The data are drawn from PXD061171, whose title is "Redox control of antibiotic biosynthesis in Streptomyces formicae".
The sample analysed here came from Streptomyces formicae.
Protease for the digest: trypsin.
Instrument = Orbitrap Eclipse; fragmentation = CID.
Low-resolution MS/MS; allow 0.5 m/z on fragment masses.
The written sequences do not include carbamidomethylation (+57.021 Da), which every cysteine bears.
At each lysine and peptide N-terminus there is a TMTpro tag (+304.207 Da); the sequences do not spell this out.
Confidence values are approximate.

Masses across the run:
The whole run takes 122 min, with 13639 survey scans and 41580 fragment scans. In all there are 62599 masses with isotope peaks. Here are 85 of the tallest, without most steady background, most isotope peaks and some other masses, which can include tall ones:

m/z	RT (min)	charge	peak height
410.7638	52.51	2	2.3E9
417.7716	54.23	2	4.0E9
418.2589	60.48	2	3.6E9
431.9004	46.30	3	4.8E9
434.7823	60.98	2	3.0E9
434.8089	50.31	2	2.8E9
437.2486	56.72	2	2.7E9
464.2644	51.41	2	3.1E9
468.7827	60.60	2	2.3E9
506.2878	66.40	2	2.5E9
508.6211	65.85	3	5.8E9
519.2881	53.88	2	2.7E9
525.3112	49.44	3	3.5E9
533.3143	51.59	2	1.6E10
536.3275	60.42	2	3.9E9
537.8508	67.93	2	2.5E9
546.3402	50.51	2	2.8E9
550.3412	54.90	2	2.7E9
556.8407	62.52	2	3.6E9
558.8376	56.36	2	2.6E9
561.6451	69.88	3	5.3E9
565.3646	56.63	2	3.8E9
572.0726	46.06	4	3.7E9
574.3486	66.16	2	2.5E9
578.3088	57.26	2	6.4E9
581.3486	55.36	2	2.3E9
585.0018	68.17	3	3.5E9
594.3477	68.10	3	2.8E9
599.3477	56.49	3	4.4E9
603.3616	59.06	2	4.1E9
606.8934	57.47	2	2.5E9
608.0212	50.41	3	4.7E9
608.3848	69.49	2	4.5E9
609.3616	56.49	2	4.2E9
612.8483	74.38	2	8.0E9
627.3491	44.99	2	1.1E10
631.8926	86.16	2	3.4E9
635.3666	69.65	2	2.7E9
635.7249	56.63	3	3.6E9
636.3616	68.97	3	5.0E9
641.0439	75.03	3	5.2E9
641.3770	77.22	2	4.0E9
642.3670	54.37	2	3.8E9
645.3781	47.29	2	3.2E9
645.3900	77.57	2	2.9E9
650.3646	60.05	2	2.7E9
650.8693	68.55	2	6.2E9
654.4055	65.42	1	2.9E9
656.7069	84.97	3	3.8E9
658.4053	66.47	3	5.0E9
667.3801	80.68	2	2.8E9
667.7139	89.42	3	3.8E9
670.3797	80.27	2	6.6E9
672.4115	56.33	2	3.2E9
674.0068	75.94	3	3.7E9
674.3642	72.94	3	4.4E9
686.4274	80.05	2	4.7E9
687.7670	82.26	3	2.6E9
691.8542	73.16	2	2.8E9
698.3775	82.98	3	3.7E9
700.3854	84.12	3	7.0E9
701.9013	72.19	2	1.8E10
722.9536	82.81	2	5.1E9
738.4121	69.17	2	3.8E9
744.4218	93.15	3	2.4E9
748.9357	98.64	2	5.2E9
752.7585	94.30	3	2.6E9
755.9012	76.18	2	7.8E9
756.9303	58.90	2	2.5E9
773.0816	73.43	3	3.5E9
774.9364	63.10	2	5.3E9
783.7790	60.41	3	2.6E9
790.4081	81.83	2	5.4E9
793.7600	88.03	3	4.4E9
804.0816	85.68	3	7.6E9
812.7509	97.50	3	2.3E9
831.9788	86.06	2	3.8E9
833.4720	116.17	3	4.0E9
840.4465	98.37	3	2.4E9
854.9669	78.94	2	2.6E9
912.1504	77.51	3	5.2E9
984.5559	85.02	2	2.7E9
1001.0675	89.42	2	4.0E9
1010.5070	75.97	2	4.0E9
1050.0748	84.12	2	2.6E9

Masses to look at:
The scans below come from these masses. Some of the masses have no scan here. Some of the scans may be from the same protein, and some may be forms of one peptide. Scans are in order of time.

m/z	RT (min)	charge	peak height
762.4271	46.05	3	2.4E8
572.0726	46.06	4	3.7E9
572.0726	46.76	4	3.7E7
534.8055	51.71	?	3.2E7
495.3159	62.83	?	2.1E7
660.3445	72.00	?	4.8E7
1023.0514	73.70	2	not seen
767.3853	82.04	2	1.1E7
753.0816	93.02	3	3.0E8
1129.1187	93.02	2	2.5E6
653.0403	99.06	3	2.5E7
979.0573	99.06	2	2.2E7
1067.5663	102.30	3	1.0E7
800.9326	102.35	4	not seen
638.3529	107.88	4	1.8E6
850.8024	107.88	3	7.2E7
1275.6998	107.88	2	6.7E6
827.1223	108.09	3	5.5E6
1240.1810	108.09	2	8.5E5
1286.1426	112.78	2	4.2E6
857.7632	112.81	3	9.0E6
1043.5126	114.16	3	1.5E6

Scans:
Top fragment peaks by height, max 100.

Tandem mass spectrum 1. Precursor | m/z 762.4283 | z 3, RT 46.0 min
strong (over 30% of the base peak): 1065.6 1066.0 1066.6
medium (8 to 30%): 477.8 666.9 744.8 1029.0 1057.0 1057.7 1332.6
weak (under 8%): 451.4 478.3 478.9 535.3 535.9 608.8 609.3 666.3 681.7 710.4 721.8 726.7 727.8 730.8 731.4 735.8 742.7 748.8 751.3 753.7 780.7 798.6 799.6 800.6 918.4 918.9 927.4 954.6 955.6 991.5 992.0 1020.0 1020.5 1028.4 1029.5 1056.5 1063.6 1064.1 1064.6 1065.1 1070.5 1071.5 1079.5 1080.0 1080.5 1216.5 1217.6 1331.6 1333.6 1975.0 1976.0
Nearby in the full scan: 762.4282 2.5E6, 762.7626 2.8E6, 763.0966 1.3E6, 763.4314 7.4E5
First choice: NRGEYYEDAKK
Conf.: 90%
Identified fragments: 451.4 -> y1, 477.8 -> y3 2+, 666.3 -> b8 2+, 918.4 -> b10 2+, 954.6 -> y3, 955.6 -> y3 M+1, 1331.6 -> b8

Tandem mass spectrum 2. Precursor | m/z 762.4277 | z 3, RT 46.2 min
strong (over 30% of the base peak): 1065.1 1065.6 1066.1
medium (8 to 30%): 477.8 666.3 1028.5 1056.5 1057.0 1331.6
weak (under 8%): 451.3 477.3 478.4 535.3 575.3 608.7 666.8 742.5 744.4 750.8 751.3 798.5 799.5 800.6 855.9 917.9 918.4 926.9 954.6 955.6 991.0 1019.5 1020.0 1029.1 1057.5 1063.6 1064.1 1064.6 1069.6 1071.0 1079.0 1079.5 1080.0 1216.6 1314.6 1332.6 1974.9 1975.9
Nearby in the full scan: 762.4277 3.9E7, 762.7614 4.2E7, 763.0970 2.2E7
The same precursor as scan 1 and at about the same time. Shared peaks include scan 1's b8, b8 2+, y1, y3 and y3 2+.
First choice: NRGEYYEDAKK
Conf.: 90%
Identified fragments: 451.3 -> y1, 477.8 -> y3 2+, 666.3 -> b8 2+, 917.9 -> b10 2+, 954.6 -> y3, 955.6 -> y3 M+1, 1216.6 -> b7, 1331.6 -> b8, 1332.6 -> b8 M+1

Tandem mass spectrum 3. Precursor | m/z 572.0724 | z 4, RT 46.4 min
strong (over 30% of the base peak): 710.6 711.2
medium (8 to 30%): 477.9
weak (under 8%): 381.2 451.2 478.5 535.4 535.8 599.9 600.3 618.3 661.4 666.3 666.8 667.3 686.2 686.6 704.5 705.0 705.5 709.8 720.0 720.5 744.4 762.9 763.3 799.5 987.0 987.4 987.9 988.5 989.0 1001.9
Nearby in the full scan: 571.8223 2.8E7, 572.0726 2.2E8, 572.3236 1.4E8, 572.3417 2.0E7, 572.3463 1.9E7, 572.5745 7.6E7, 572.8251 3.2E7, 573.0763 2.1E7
First choice: NRGEYYEDAKK
Conf.: 90%
Identified fragments: 477.9 -> y3 2+, 666.3 -> b8 2+

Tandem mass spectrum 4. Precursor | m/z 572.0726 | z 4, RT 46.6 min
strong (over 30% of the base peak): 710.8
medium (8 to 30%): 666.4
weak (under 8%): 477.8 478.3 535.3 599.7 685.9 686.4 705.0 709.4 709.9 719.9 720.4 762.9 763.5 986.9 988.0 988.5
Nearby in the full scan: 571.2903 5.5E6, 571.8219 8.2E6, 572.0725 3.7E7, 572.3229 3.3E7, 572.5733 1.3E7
First choice: NRGEYYEDAKK
Conf.: 90%
Identified fragments: 477.8 -> y3 2+, 666.4 -> b8 2+

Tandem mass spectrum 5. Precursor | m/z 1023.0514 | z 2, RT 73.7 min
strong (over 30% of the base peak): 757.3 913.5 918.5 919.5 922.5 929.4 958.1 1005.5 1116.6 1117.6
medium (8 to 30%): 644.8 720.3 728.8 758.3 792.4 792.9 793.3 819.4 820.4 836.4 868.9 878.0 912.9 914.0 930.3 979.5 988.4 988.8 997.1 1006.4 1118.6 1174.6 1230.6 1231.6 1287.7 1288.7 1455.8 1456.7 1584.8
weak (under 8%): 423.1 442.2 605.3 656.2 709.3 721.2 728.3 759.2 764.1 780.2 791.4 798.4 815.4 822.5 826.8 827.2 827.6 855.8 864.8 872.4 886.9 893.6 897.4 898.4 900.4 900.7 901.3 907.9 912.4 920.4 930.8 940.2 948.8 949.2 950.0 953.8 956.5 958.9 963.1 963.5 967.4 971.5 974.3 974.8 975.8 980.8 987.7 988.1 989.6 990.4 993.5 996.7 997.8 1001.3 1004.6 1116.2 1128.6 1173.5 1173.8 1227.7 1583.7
First choice: HYDVVVVGGGPAGASTAAL
Conf.: 99%
Identified fragments: 442.2 -> b1, 605.3 -> b2, 720.3 -> b3, 721.2 -> b3 M+1, 791.4 -> a4, 792.4 -> b14 2+, 815.4 -> y10, 819.4 -> b4, 820.4 -> b4 M+1, 872.4 -> y11, 900.4 -> b5-H2O, 918.5 -> b5, 929.4 -> y12, 930.3 -> y12 M+1, 1116.6 -> b7, 1230.6 -> b9, 1287.7 -> b10, 1455.8 -> b12

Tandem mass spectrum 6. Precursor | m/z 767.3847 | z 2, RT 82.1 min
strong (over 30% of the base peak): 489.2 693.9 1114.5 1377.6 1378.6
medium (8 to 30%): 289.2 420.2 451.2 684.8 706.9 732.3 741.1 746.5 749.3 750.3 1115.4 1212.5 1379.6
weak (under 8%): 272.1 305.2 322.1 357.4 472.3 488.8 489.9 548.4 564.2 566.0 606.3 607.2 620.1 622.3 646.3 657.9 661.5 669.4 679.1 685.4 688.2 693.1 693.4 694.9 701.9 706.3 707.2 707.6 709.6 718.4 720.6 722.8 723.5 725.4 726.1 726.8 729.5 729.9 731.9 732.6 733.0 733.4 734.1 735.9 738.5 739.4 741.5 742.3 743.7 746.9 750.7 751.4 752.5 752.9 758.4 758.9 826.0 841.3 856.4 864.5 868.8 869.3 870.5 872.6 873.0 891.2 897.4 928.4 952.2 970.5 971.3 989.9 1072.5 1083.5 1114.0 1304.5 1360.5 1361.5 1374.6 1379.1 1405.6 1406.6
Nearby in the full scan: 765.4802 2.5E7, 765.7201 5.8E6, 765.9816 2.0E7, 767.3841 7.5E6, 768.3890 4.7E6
First choice: DWSYNLERF
Conf.: 99%
Identified fragments: 305.2 -> y2-NH3, 322.1 -> y2, 420.2 -> b1, 451.2 -> y3, 564.2 -> y4, 606.3 -> b2, 684.8 -> b8 2+, 693.4 -> b3, 841.3 -> y6, 856.4 -> b4, 928.4 -> y7, 970.5 -> b5, 971.3 -> b5 M+1, 1083.5 -> b6, 1114.5 -> y8, 1115.4 -> y8 M+1, 1212.5 -> b7

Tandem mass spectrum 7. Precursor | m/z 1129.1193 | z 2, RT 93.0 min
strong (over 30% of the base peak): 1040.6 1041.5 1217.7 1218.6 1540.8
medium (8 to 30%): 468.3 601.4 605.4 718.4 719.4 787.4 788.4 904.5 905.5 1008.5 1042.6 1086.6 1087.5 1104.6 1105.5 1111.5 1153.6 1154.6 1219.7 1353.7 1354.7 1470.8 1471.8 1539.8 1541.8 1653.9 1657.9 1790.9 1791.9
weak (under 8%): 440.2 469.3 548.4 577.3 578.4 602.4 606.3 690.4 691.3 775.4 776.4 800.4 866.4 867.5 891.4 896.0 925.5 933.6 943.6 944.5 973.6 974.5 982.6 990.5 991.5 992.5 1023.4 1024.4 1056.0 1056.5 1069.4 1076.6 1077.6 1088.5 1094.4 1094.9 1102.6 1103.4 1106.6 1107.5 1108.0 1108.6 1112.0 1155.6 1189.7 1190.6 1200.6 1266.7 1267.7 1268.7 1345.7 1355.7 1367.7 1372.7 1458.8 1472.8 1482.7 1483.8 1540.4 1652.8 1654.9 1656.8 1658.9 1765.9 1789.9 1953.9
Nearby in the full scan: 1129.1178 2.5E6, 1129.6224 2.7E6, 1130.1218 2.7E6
First choice: YHIGESLIPGVWPTLDR
Conf.: 99%
Identified fragments: 440.2 -> a1, 468.3 -> b1, 469.3 -> b1 M+1, 601.4 -> y5, 602.4 -> y5 M+1, 605.4 -> b2, 606.3 -> b2 M+1, 690.4 -> a3, 718.4 -> b3, 719.4 -> b3 M+1, 775.4 -> b4, 776.4 -> b4 M+1, 787.4 -> y6, 904.5 -> b5, 925.5 -> y8-H2O, 943.6 -> y8, 973.6 -> b6-H2O, 991.5 -> b6, 1040.6 -> y9, 1076.6 -> a7, 1086.6 -> b7-H2O, 1087.5 -> b7-H2O M+1, 1104.6 -> b7, 1153.6 -> y10, 1189.7 -> a8, 1217.7 -> b8, 1266.7 -> y11, 1353.7 -> y12, 1354.7 -> b10-NH3, 1355.7 -> b10-NH3 M+1, 1470.8 -> b11, 1482.7 -> y13, 1539.8 -> y14, 1652.8 -> y15, 1656.8 -> b12, 1789.9 -> y16

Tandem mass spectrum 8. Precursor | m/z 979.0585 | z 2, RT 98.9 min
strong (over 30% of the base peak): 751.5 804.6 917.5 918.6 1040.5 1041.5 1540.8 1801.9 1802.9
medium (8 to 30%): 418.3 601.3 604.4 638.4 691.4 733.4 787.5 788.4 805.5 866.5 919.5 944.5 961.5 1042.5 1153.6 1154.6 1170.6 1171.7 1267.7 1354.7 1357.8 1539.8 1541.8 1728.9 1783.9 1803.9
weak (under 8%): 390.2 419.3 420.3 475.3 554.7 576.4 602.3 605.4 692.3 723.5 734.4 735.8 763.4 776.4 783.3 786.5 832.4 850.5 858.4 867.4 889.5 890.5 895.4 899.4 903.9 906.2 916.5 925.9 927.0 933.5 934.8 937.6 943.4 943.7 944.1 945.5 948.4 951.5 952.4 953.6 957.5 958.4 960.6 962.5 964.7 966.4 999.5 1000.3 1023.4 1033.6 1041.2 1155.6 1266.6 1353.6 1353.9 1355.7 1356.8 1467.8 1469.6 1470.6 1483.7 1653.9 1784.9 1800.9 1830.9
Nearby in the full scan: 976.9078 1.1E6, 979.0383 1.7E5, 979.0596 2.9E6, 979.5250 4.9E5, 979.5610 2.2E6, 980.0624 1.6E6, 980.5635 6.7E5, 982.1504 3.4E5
Relative to scan 7, this peptide measures about 300.12 Da lighter. Shared peaks include scan 7's y5, y6, y9, y10, y11, y12 and y14. Shifted by that mass: scan 7's b3 to 418.3 (b1 here), b4 to 475.3 (b2 here), b5 to 604.4 (b3 here), b6 to 691.4 (b4 here), b7 to 804.6 (b5 here).
First choice: IGESLIPGVWPTLDR
Conf.: 99%
Identified fragments: 390.2 -> a1, 418.3 -> b1, 419.3 -> b1 M+1, 475.3 -> b2, 576.4 -> a3, 601.3 -> y5, 602.3 -> y5 M+1, 604.4 -> b3, 605.4 -> b3 M+1, 691.4 -> b4, 776.4 -> a5, 786.5 -> b5-H2O, 787.5 -> y6, 804.6 -> b5, 889.5 -> a6, 917.5 -> b6, 1023.4 -> y9-NH3, 1040.5 -> y9, 1153.6 -> y10, 1170.6 -> b9, 1266.6 -> y11, 1353.9 -> y12, 1356.8 -> b10, 1539.8 -> y14

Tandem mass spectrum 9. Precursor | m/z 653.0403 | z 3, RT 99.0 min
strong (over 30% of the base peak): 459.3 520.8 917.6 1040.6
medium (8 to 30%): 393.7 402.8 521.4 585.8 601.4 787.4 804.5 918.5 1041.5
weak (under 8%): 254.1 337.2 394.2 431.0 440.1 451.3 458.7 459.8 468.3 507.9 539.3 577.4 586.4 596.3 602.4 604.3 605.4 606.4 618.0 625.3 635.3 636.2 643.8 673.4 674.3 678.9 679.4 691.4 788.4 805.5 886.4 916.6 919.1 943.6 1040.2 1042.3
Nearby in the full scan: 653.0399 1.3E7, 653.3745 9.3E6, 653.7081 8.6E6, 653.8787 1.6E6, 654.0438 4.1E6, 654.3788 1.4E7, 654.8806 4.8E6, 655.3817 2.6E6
Same neutral mass as scan 8, at another charge and at about the same time. Shared peaks include that scan's b4, b5, b6, y5, y6 and y9.
First choice: IGESLIPGVWPTLDR
Conf.: 99%
Identified fragments: 394.2 -> y6 2+, 402.8 -> b5 2+, 459.3 -> b6 2+, 507.9 -> b7 2+, 520.8 -> y9 2+, 585.8 -> b9 2+, 601.4 -> y5, 602.4 -> y5 M+1, 673.4 -> b4-H2O, 674.3 -> b4-H2O M+1, 678.9 -> b10 2+, 691.4 -> b4, 787.4 -> y6, 788.4 -> y6 M+1, 804.5 -> b5, 805.5 -> b5 M+1, 917.6 -> b6, 918.5 -> b6 M+1, 943.6 -> y8, 1040.6 -> y9, 1041.5 -> y9 M+1

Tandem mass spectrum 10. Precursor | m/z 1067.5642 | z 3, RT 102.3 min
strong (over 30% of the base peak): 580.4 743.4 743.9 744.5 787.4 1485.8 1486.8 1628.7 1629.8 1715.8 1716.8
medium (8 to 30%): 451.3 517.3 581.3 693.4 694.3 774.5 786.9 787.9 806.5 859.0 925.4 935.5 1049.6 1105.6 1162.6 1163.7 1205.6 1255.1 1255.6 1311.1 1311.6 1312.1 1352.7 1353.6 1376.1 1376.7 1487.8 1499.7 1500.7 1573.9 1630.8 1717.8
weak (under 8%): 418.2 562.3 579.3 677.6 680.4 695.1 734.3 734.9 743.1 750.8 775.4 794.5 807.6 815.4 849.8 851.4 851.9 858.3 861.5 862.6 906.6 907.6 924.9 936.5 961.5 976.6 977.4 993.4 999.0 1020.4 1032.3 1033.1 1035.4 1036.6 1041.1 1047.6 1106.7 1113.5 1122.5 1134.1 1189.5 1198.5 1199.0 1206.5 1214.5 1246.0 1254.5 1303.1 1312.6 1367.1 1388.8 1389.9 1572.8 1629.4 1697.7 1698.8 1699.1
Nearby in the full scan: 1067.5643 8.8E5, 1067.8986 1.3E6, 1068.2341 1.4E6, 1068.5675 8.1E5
First choice: LVSGLSDGGDFFESPPEGGLELLEK
Conf.: 99%
Identified fragments: 418.2 -> b1, 451.3 -> y1, 517.3 -> b2, 562.3 -> y2-H2O, 580.4 -> y2, 581.3 -> y2 M+1, 693.4 -> y3, 694.3 -> y3 M+1, 743.4 -> y11 2+, 774.5 -> b5, 775.4 -> b5 M+1, 787.4 -> y12 2+, 806.5 -> y4, 807.6 -> y4 M+1, 851.4 -> y13 2+, 861.5 -> b6, 862.6 -> b6 M+1, 925.4 -> y14 2+, 935.5 -> y5, 936.5 -> y5 M+1, 976.6 -> b7, 977.4 -> b7 M+1, 1105.6 -> y7, 1106.7 -> y7 M+1, 1162.6 -> y8, 1163.7 -> y8 M+1, 1205.6 -> b10, 1206.5 -> b10 M+1, 1255.1 -> b22 2+, 1311.6 -> b23 2+, 1352.7 -> b11, 1376.1 -> b24 2+, 1388.8 -> y10, 1389.9 -> y10 M+1, 1485.8 -> y11, 1486.8 -> y11 M+1, 1499.7 -> b12, 1572.8 -> y12, 1628.7 -> b13, 1715.8 -> b14, 1716.8 -> b14 M+1

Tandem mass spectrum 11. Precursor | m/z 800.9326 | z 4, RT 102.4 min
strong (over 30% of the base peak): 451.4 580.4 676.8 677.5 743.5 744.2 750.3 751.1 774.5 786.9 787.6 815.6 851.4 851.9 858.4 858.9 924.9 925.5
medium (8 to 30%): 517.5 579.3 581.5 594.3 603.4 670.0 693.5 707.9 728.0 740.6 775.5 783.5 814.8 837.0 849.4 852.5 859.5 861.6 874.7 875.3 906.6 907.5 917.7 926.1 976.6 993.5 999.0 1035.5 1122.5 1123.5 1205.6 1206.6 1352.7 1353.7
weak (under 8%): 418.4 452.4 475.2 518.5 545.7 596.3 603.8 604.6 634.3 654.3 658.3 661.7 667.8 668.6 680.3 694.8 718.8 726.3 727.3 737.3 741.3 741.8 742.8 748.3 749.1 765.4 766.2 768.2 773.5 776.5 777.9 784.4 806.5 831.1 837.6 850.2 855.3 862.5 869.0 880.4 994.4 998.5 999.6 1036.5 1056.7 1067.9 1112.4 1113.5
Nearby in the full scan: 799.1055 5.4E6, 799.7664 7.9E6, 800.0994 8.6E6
Same neutral mass as scan 10, at another charge and at about the same time. The peaks in common include that scan's b11, y1, y2, y3, y11 2+, y12 2+, y13 2+ and y14 2+.
First choice: LVSGLSDGGDFFESPPEGGLELLEK
Conf.: 90%
Identified fragments: 418.4 -> b1, 451.4 -> y1, 452.4 -> y1 M+1, 517.5 -> b2, 518.5 -> b2 M+1, 580.4 -> y2, 581.5 -> y2 M+1, 693.5 -> y3, 743.5 -> y11 2+, 750.3 -> b12 2+, 774.5 -> b5, 775.5 -> b5 M+1, 786.9 -> y12 2+, 814.8 -> b13 2+, 851.4 -> y13 2+, 858.4 -> b14 2+, 861.6 -> b6, 862.5 -> b6 M+1, 917.7 -> y5-H2O, 924.9 -> y14 2+, 976.6 -> b7, 999.0 -> y15 2+, 1205.6 -> b10, 1206.6 -> b10 M+1, 1352.7 -> b11, 1353.7 -> b11 M+1

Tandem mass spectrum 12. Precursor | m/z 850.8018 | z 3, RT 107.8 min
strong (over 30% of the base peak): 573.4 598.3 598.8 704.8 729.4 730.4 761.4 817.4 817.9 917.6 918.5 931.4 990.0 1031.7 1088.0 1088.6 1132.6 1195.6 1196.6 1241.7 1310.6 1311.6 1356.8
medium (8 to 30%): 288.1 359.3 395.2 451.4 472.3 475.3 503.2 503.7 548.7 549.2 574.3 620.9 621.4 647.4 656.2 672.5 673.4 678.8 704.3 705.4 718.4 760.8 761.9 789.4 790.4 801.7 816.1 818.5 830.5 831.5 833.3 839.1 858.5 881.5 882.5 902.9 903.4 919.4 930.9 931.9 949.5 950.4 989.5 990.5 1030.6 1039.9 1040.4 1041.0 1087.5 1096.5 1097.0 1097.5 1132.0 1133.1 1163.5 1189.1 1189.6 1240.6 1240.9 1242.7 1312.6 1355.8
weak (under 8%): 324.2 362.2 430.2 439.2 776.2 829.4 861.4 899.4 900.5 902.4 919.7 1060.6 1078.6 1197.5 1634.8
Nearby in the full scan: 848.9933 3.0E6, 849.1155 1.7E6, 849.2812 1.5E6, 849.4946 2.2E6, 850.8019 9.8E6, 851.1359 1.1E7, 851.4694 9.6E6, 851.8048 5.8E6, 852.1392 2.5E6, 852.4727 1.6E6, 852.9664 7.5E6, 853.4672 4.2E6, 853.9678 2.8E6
First choice: AVGDAACFVDPLLSTGVTLALR
Conf.: 99%
Identified fragments: 288.1 -> y2, 324.2 -> b4 2+, 359.3 -> y3, 472.3 -> y4, 475.3 -> b2, 573.4 -> y5, 574.3 -> y5 M+1, 620.9 -> y12 2+, 647.4 -> b4, 672.5 -> y6, 673.4 -> y6 M+1, 704.8 -> b11 2+, 718.4 -> b5, 729.4 -> y7, 730.4 -> y7 M+1, 761.4 -> b12 2+, 789.4 -> b6, 790.4 -> b6 M+1, 801.7 -> y15 2+, 817.9 -> b13 2+, 830.5 -> y8, 831.5 -> y8 M+1, 861.4 -> b14 2+, 881.5 -> y16 2+, 899.4 -> y9-H2O, 902.4 -> b15-H2O 2+, 917.6 -> y9, 918.5 -> y9 M+1, 931.4 -> b7-H2O or b16-H2O 2+, 949.5 -> b7, 950.4 -> b7 M+1, 990.0 -> b17 2+, 1030.6 -> y10, 1039.9 -> b18 2+, 1078.6 -> b8-H2O, 1088.0 -> y21 2+, 1097.0 -> b19 2+, 1132.6 -> b20 2+, 1189.1 -> b21 2+, 1195.6 -> b9, 1240.6 -> y12, 1310.6 -> b10, 1355.8 -> y13

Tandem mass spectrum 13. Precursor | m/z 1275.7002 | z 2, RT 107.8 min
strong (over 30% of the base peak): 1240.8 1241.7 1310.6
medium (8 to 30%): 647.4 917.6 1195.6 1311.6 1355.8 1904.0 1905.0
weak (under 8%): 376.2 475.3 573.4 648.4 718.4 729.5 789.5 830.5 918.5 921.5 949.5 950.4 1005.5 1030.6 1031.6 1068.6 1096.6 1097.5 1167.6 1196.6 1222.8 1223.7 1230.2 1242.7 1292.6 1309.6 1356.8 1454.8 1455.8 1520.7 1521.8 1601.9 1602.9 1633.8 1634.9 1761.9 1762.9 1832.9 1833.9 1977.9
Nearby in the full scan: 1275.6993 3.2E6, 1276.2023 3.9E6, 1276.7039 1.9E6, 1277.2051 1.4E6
Same neutral mass as scan 12, in a different charge state and at about the same time. Shared peaks include that scan's b10, y5, y7, y8, y9, y10, y12 and y13.
First choice: AVGDAACFVDPLLSTGVTLALR
Conf.: 99%
Identified fragments: 376.2 -> b1, 475.3 -> b2, 573.4 -> y5, 647.4 -> b4, 648.4 -> b4 M+1, 718.4 -> b5, 729.5 -> y7, 789.5 -> b6, 830.5 -> y8, 917.6 -> y9, 918.5 -> y9 M+1, 921.5 -> a7, 949.5 -> b7, 950.4 -> b7 M+1, 1030.6 -> y10, 1031.6 -> y10 M+1, 1068.6 -> a8, 1096.6 -> b8, 1097.5 -> b8 M+1, 1195.6 -> b9, 1196.6 -> b9 M+1, 1222.8 -> y12-H2O, 1240.8 -> y12, 1241.7 -> y12 M+1, 1292.6 -> b10-H2O, 1310.6 -> b10, 1311.6 -> b10 M+1, 1355.8 -> y13, 1356.8 -> y13 M+1, 1454.8 -> y14, 1455.8 -> y14 M+1, 1520.7 -> b12, 1521.8 -> b12 M+1, 1601.9 -> y15, 1602.9 -> y15 M+1, 1633.8 -> b13, 1634.9 -> b13 M+1, 1761.9 -> y16, 1762.9 -> y16 M+1, 1832.9 -> y17, 1833.9 -> y17 M+1, 1904.0 -> y18, 1905.0 -> y18 M+1, 1977.9 -> b17

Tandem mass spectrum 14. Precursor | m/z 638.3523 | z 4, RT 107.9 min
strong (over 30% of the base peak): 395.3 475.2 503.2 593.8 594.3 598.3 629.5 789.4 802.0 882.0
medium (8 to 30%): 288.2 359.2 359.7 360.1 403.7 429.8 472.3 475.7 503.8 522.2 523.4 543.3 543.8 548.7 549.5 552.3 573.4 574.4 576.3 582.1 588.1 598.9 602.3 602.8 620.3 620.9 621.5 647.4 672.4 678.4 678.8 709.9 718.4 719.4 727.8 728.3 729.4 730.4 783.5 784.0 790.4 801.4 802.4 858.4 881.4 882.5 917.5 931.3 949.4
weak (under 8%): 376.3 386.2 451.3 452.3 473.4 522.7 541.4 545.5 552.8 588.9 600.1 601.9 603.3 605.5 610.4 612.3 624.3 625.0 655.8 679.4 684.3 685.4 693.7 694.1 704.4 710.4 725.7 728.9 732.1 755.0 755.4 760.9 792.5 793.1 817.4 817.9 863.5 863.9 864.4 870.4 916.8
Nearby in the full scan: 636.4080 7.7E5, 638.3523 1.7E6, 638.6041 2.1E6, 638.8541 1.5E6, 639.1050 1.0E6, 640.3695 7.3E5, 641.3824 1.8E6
The same neutral mass as scan 12, at another charge and at about the same time. The peaks in common include that scan's y3, y4, y5, y6, y7, y12 2+, y15 2+ and y16 2+.
First choice: AVGDAACFVDPLLSTGVTLALR
Conf.: 99%
Identified fragments: 288.2 -> y2, 359.2 -> y3, 376.3 -> b1, 395.3 -> b6 2+, 472.3 -> y4, 473.4 -> y4 M+1, 475.2 -> b2, 573.4 -> y5, 574.4 -> y5 M+1, 598.3 -> b9 2+, 620.9 -> y12 2+, 647.4 -> b4, 672.4 -> y6, 678.4 -> y13 2+, 704.4 -> b11 2+, 718.4 -> b5, 719.4 -> b5 M+1, 729.4 -> y7, 730.4 -> y7 M+1, 760.9 -> b12 2+, 789.4 -> b6, 790.4 -> b6 M+1, 802.0 -> y15 2+, 817.4 -> b13 2+, 882.0 -> y16 2+, 917.5 -> y9 or y17 2+, 949.4 -> b7

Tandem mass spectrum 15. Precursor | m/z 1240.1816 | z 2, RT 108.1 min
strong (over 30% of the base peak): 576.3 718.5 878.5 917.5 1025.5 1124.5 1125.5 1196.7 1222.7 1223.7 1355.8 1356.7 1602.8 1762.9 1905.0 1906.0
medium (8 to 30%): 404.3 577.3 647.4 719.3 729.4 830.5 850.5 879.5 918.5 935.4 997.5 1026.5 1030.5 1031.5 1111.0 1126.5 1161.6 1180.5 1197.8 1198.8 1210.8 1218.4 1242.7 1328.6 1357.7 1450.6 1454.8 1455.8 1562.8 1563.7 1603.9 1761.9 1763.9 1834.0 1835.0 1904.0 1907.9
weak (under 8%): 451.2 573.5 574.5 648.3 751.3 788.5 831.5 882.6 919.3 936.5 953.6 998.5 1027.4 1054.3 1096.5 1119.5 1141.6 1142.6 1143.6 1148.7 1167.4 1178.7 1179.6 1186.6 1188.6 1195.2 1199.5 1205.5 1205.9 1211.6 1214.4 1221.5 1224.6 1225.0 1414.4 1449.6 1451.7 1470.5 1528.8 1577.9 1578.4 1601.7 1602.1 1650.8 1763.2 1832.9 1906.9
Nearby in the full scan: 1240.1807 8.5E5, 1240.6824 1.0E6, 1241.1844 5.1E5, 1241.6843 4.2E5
Against scan 14, this peptide measures about 71.03 Da lighter. The peaks in common include scan 14's y5 and y7. Moved by the same mass: scan 14's b2 to 404.3 (b1 here), b4 to 576.3 (b3 here), b5 to 647.4 (b4 here), b6 to 718.5 (b5 here), b7 to 878.5 (b6 here).
First choice: VGDAACFVDPLLSTGVTLALR
Conf.: 99%
Identified fragments: 404.3 -> b1, 573.5 -> y5, 576.3 -> b3, 577.3 -> b3 M+1, 647.4 -> b4, 648.3 -> b4 M+1, 718.5 -> b5, 719.3 -> b5 M+1, 729.4 -> y7, 830.5 -> y8, 831.5 -> y8 M+1, 850.5 -> a6, 878.5 -> b6, 879.5 -> b6 M+1, 917.5 -> y9, 918.5 -> y9 M+1, 997.5 -> a7, 1025.5 -> b7, 1026.5 -> b7 M+1, 1030.5 -> y10, 1096.5 -> a8, 1124.5 -> b8, 1125.5 -> b8 M+1, 1143.6 -> y11, 1211.6 -> a9, 1221.5 -> b9-H2O, 1223.7 -> y12-NH3, 1224.6 -> y12-NH3 M+1, 1355.8 -> y13, 1449.6 -> b11, 1454.8 -> y14, 1562.8 -> b12, 1602.1 -> y15, 1761.9 -> y16, 1832.9 -> y17, 1904.0 -> y18

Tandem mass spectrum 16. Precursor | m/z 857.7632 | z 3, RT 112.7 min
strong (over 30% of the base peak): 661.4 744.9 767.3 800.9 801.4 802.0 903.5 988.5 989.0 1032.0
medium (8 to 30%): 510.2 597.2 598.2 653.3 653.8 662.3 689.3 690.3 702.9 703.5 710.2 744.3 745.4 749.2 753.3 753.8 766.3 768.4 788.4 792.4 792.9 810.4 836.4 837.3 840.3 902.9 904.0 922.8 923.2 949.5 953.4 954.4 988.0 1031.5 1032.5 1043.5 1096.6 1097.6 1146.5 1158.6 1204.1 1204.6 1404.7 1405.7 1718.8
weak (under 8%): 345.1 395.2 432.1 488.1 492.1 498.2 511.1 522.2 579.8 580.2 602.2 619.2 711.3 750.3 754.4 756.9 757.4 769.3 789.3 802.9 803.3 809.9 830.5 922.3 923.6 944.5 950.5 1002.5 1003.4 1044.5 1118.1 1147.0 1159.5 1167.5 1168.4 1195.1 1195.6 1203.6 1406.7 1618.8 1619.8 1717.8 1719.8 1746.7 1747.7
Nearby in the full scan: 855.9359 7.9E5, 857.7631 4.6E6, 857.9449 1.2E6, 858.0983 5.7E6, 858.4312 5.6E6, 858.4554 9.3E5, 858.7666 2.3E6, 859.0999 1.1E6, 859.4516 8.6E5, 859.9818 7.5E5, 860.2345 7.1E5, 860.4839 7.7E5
First choice: GEGLPADVDFVTLVSGLSDGGDF
Conf.: 90%
Identified fragments: 395.2 -> y4, 492.1 -> y5-H2O, 510.2 -> y5, 511.1 -> y5 M+1, 597.2 -> y6, 598.2 -> y6 M+1, 661.4 -> b4, 662.3 -> b4 M+1, 702.9 -> b11 2+, 710.2 -> y7, 744.3 -> b12-H2O 2+, 749.2 -> y8-H2O, 750.3 -> y8-H2O M+1, 753.8 -> b12 2+, 767.3 -> y8, 768.4 -> y8 M+1, 800.9 -> b13-H2O 2+, 810.4 -> b13 2+, 836.4 -> y9-H2O, 837.3 -> y9-H2O M+1, 903.5 -> b15 2+, 944.5 -> b7, 953.4 -> y10, 988.5 -> b17 2+, 1032.0 -> b18 2+, 1043.5 -> b8, 1044.5 -> b8 M+1, 1146.5 -> b21 2+, 1158.6 -> b9, 1159.5 -> b9 M+1, 1167.5 -> y12, 1168.4 -> y12 M+1, 1204.1 -> b22 2+, 1404.7 -> b11, 1405.7 -> b11 M+1, 1618.8 -> b13, 1717.8 -> b14

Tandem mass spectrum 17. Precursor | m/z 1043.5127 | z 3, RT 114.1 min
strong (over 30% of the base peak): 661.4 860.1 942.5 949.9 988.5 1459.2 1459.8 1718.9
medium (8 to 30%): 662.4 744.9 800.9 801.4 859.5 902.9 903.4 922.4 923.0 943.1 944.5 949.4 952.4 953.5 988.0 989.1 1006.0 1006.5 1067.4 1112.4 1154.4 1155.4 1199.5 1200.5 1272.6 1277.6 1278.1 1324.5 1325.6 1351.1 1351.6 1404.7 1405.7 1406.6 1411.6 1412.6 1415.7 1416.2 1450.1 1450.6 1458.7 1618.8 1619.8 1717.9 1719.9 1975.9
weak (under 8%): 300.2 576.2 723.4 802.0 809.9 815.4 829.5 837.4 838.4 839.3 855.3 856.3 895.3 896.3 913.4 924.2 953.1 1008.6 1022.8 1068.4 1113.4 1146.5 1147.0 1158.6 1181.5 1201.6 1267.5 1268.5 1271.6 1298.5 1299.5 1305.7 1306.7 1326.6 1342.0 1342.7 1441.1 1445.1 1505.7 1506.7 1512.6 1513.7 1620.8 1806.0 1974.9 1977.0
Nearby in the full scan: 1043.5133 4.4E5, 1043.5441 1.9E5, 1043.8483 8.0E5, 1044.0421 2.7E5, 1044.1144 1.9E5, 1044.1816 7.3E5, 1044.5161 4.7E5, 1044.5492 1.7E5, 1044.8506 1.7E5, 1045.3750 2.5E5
Against scan 16, the neutral mass is about 557.25 Da heavier. The peaks in common include that scan's b4, b7, b9, b11, b13, b14 and b17 2+. Moved by the same mass: scan 16's y4 to 952.4 (y9 here), y5 to 1067.4 (y10 here), y6 to 1154.4 (y11 here), y7 to 1267.5 (y12 here), y8 to 1324.5 (y13 here).
First choice: GEGLPADVDFVTLVSGLSDGGDFFESPP
Conf.: 90%
Identified fragments: 300.2 -> y3, 576.2 -> y5, 661.4 -> b4, 662.4 -> b4 M+1, 723.4 -> y6, 801.4 -> a6, 829.5 -> b6, 838.4 -> y7, 859.5 -> b14 2+, 895.3 -> y8, 902.9 -> b15 2+, 922.4 -> b16-H2O 2+, 944.5 -> b7, 952.4 -> y9, 988.0 -> b17 2+, 1067.4 -> y10, 1068.4 -> y10 M+1, 1154.4 -> y11, 1155.4 -> y11 M+1, 1158.6 -> b9, 1267.5 -> y12, 1277.6 -> b23 2+ or a10, 1305.7 -> b10, 1306.7 -> b10 M+1, 1324.5 -> y13, 1325.6 -> y13 M+1, 1351.1 -> b24 2+, 1404.7 -> b11, 1405.7 -> b11 M+1, 1411.6 -> y14, 1412.6 -> y14 M+1, 1415.7 -> b25 2+, 1459.2 -> b26 2+, 1505.7 -> b12, 1506.7 -> b12 M+1, 1618.8 -> b13, 1619.8 -> b13 M+1, 1717.9 -> b14, 1974.9 -> b17

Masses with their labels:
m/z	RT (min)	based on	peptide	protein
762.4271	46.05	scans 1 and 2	NRGEYYEDAKK	FAD-binding protein (A0A291QJE3)
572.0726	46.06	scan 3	NRGEYYEDAKK	FAD-binding protein (A0A291QJE3)
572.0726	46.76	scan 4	NRGEYYEDAKK	FAD-binding protein (A0A291QJE3)
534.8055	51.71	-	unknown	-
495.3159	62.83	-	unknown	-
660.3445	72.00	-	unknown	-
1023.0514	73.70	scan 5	HYDVVVVGGGPAGASTAAL	FAD-binding protein (A0A291QJE3)
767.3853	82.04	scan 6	DWSYNLERF	FAD-binding protein (A0A291QJE3)
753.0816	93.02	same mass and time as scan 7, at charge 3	YHIGESLIPGVWPTLDR	FAD-binding protein (A0A291QJE3)
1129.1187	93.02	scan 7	YHIGESLIPGVWPTLDR	FAD-binding protein (A0A291QJE3)
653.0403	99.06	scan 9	IGESLIPGVWPTLDR	FAD-binding protein (A0A291QJE3)
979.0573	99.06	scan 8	IGESLIPGVWPTLDR	FAD-binding protein (A0A291QJE3)
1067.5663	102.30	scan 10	LVSGLSDGGDFFESPPEGGLELLEK	FAD-binding protein (A0A291QJE3)
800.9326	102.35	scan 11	LVSGLSDGGDFFESPPEGGLELLEK	FAD-binding protein (A0A291QJE3)
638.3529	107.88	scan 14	AVGDAACFVDPLLSTGVTLALR	FAD-binding protein (A0A291QJE3)
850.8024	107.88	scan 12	AVGDAACFVDPLLSTGVTLALR	FAD-binding protein (A0A291QJE3)
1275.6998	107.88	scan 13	AVGDAACFVDPLLSTGVTLALR	FAD-binding protein (A0A291QJE3)
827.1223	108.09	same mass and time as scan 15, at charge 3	VGDAACFVDPLLSTGVTLALR	FAD-binding protein (A0A291QJE3)
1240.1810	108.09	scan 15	VGDAACFVDPLLSTGVTLALR	FAD-binding protein (A0A291QJE3)
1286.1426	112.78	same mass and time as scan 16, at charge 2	GEGLPADVDFVTLVSGLSDGGDF	FAD-binding protein (A0A291QJE3)
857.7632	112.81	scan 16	GEGLPADVDFVTLVSGLSDGGDF	FAD-binding protein (A0A291QJE3)
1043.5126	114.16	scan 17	GEGLPADVDFVTLVSGLSDGGDFFESPP	FAD-binding protein (A0A291QJE3)

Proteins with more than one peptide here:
- Scans 1, 2, 3, 4, 5, 6, 7, 8, 9, 10, 11, 12, 13, 14, 15, 16 and 17: 10 peptides of FAD-binding protein (KY5_6674, A0A291QJE3). These scans cover residues 7-25, 44-60, 277-285, 292-313, 363-373 and 378-414 of its 430 residues.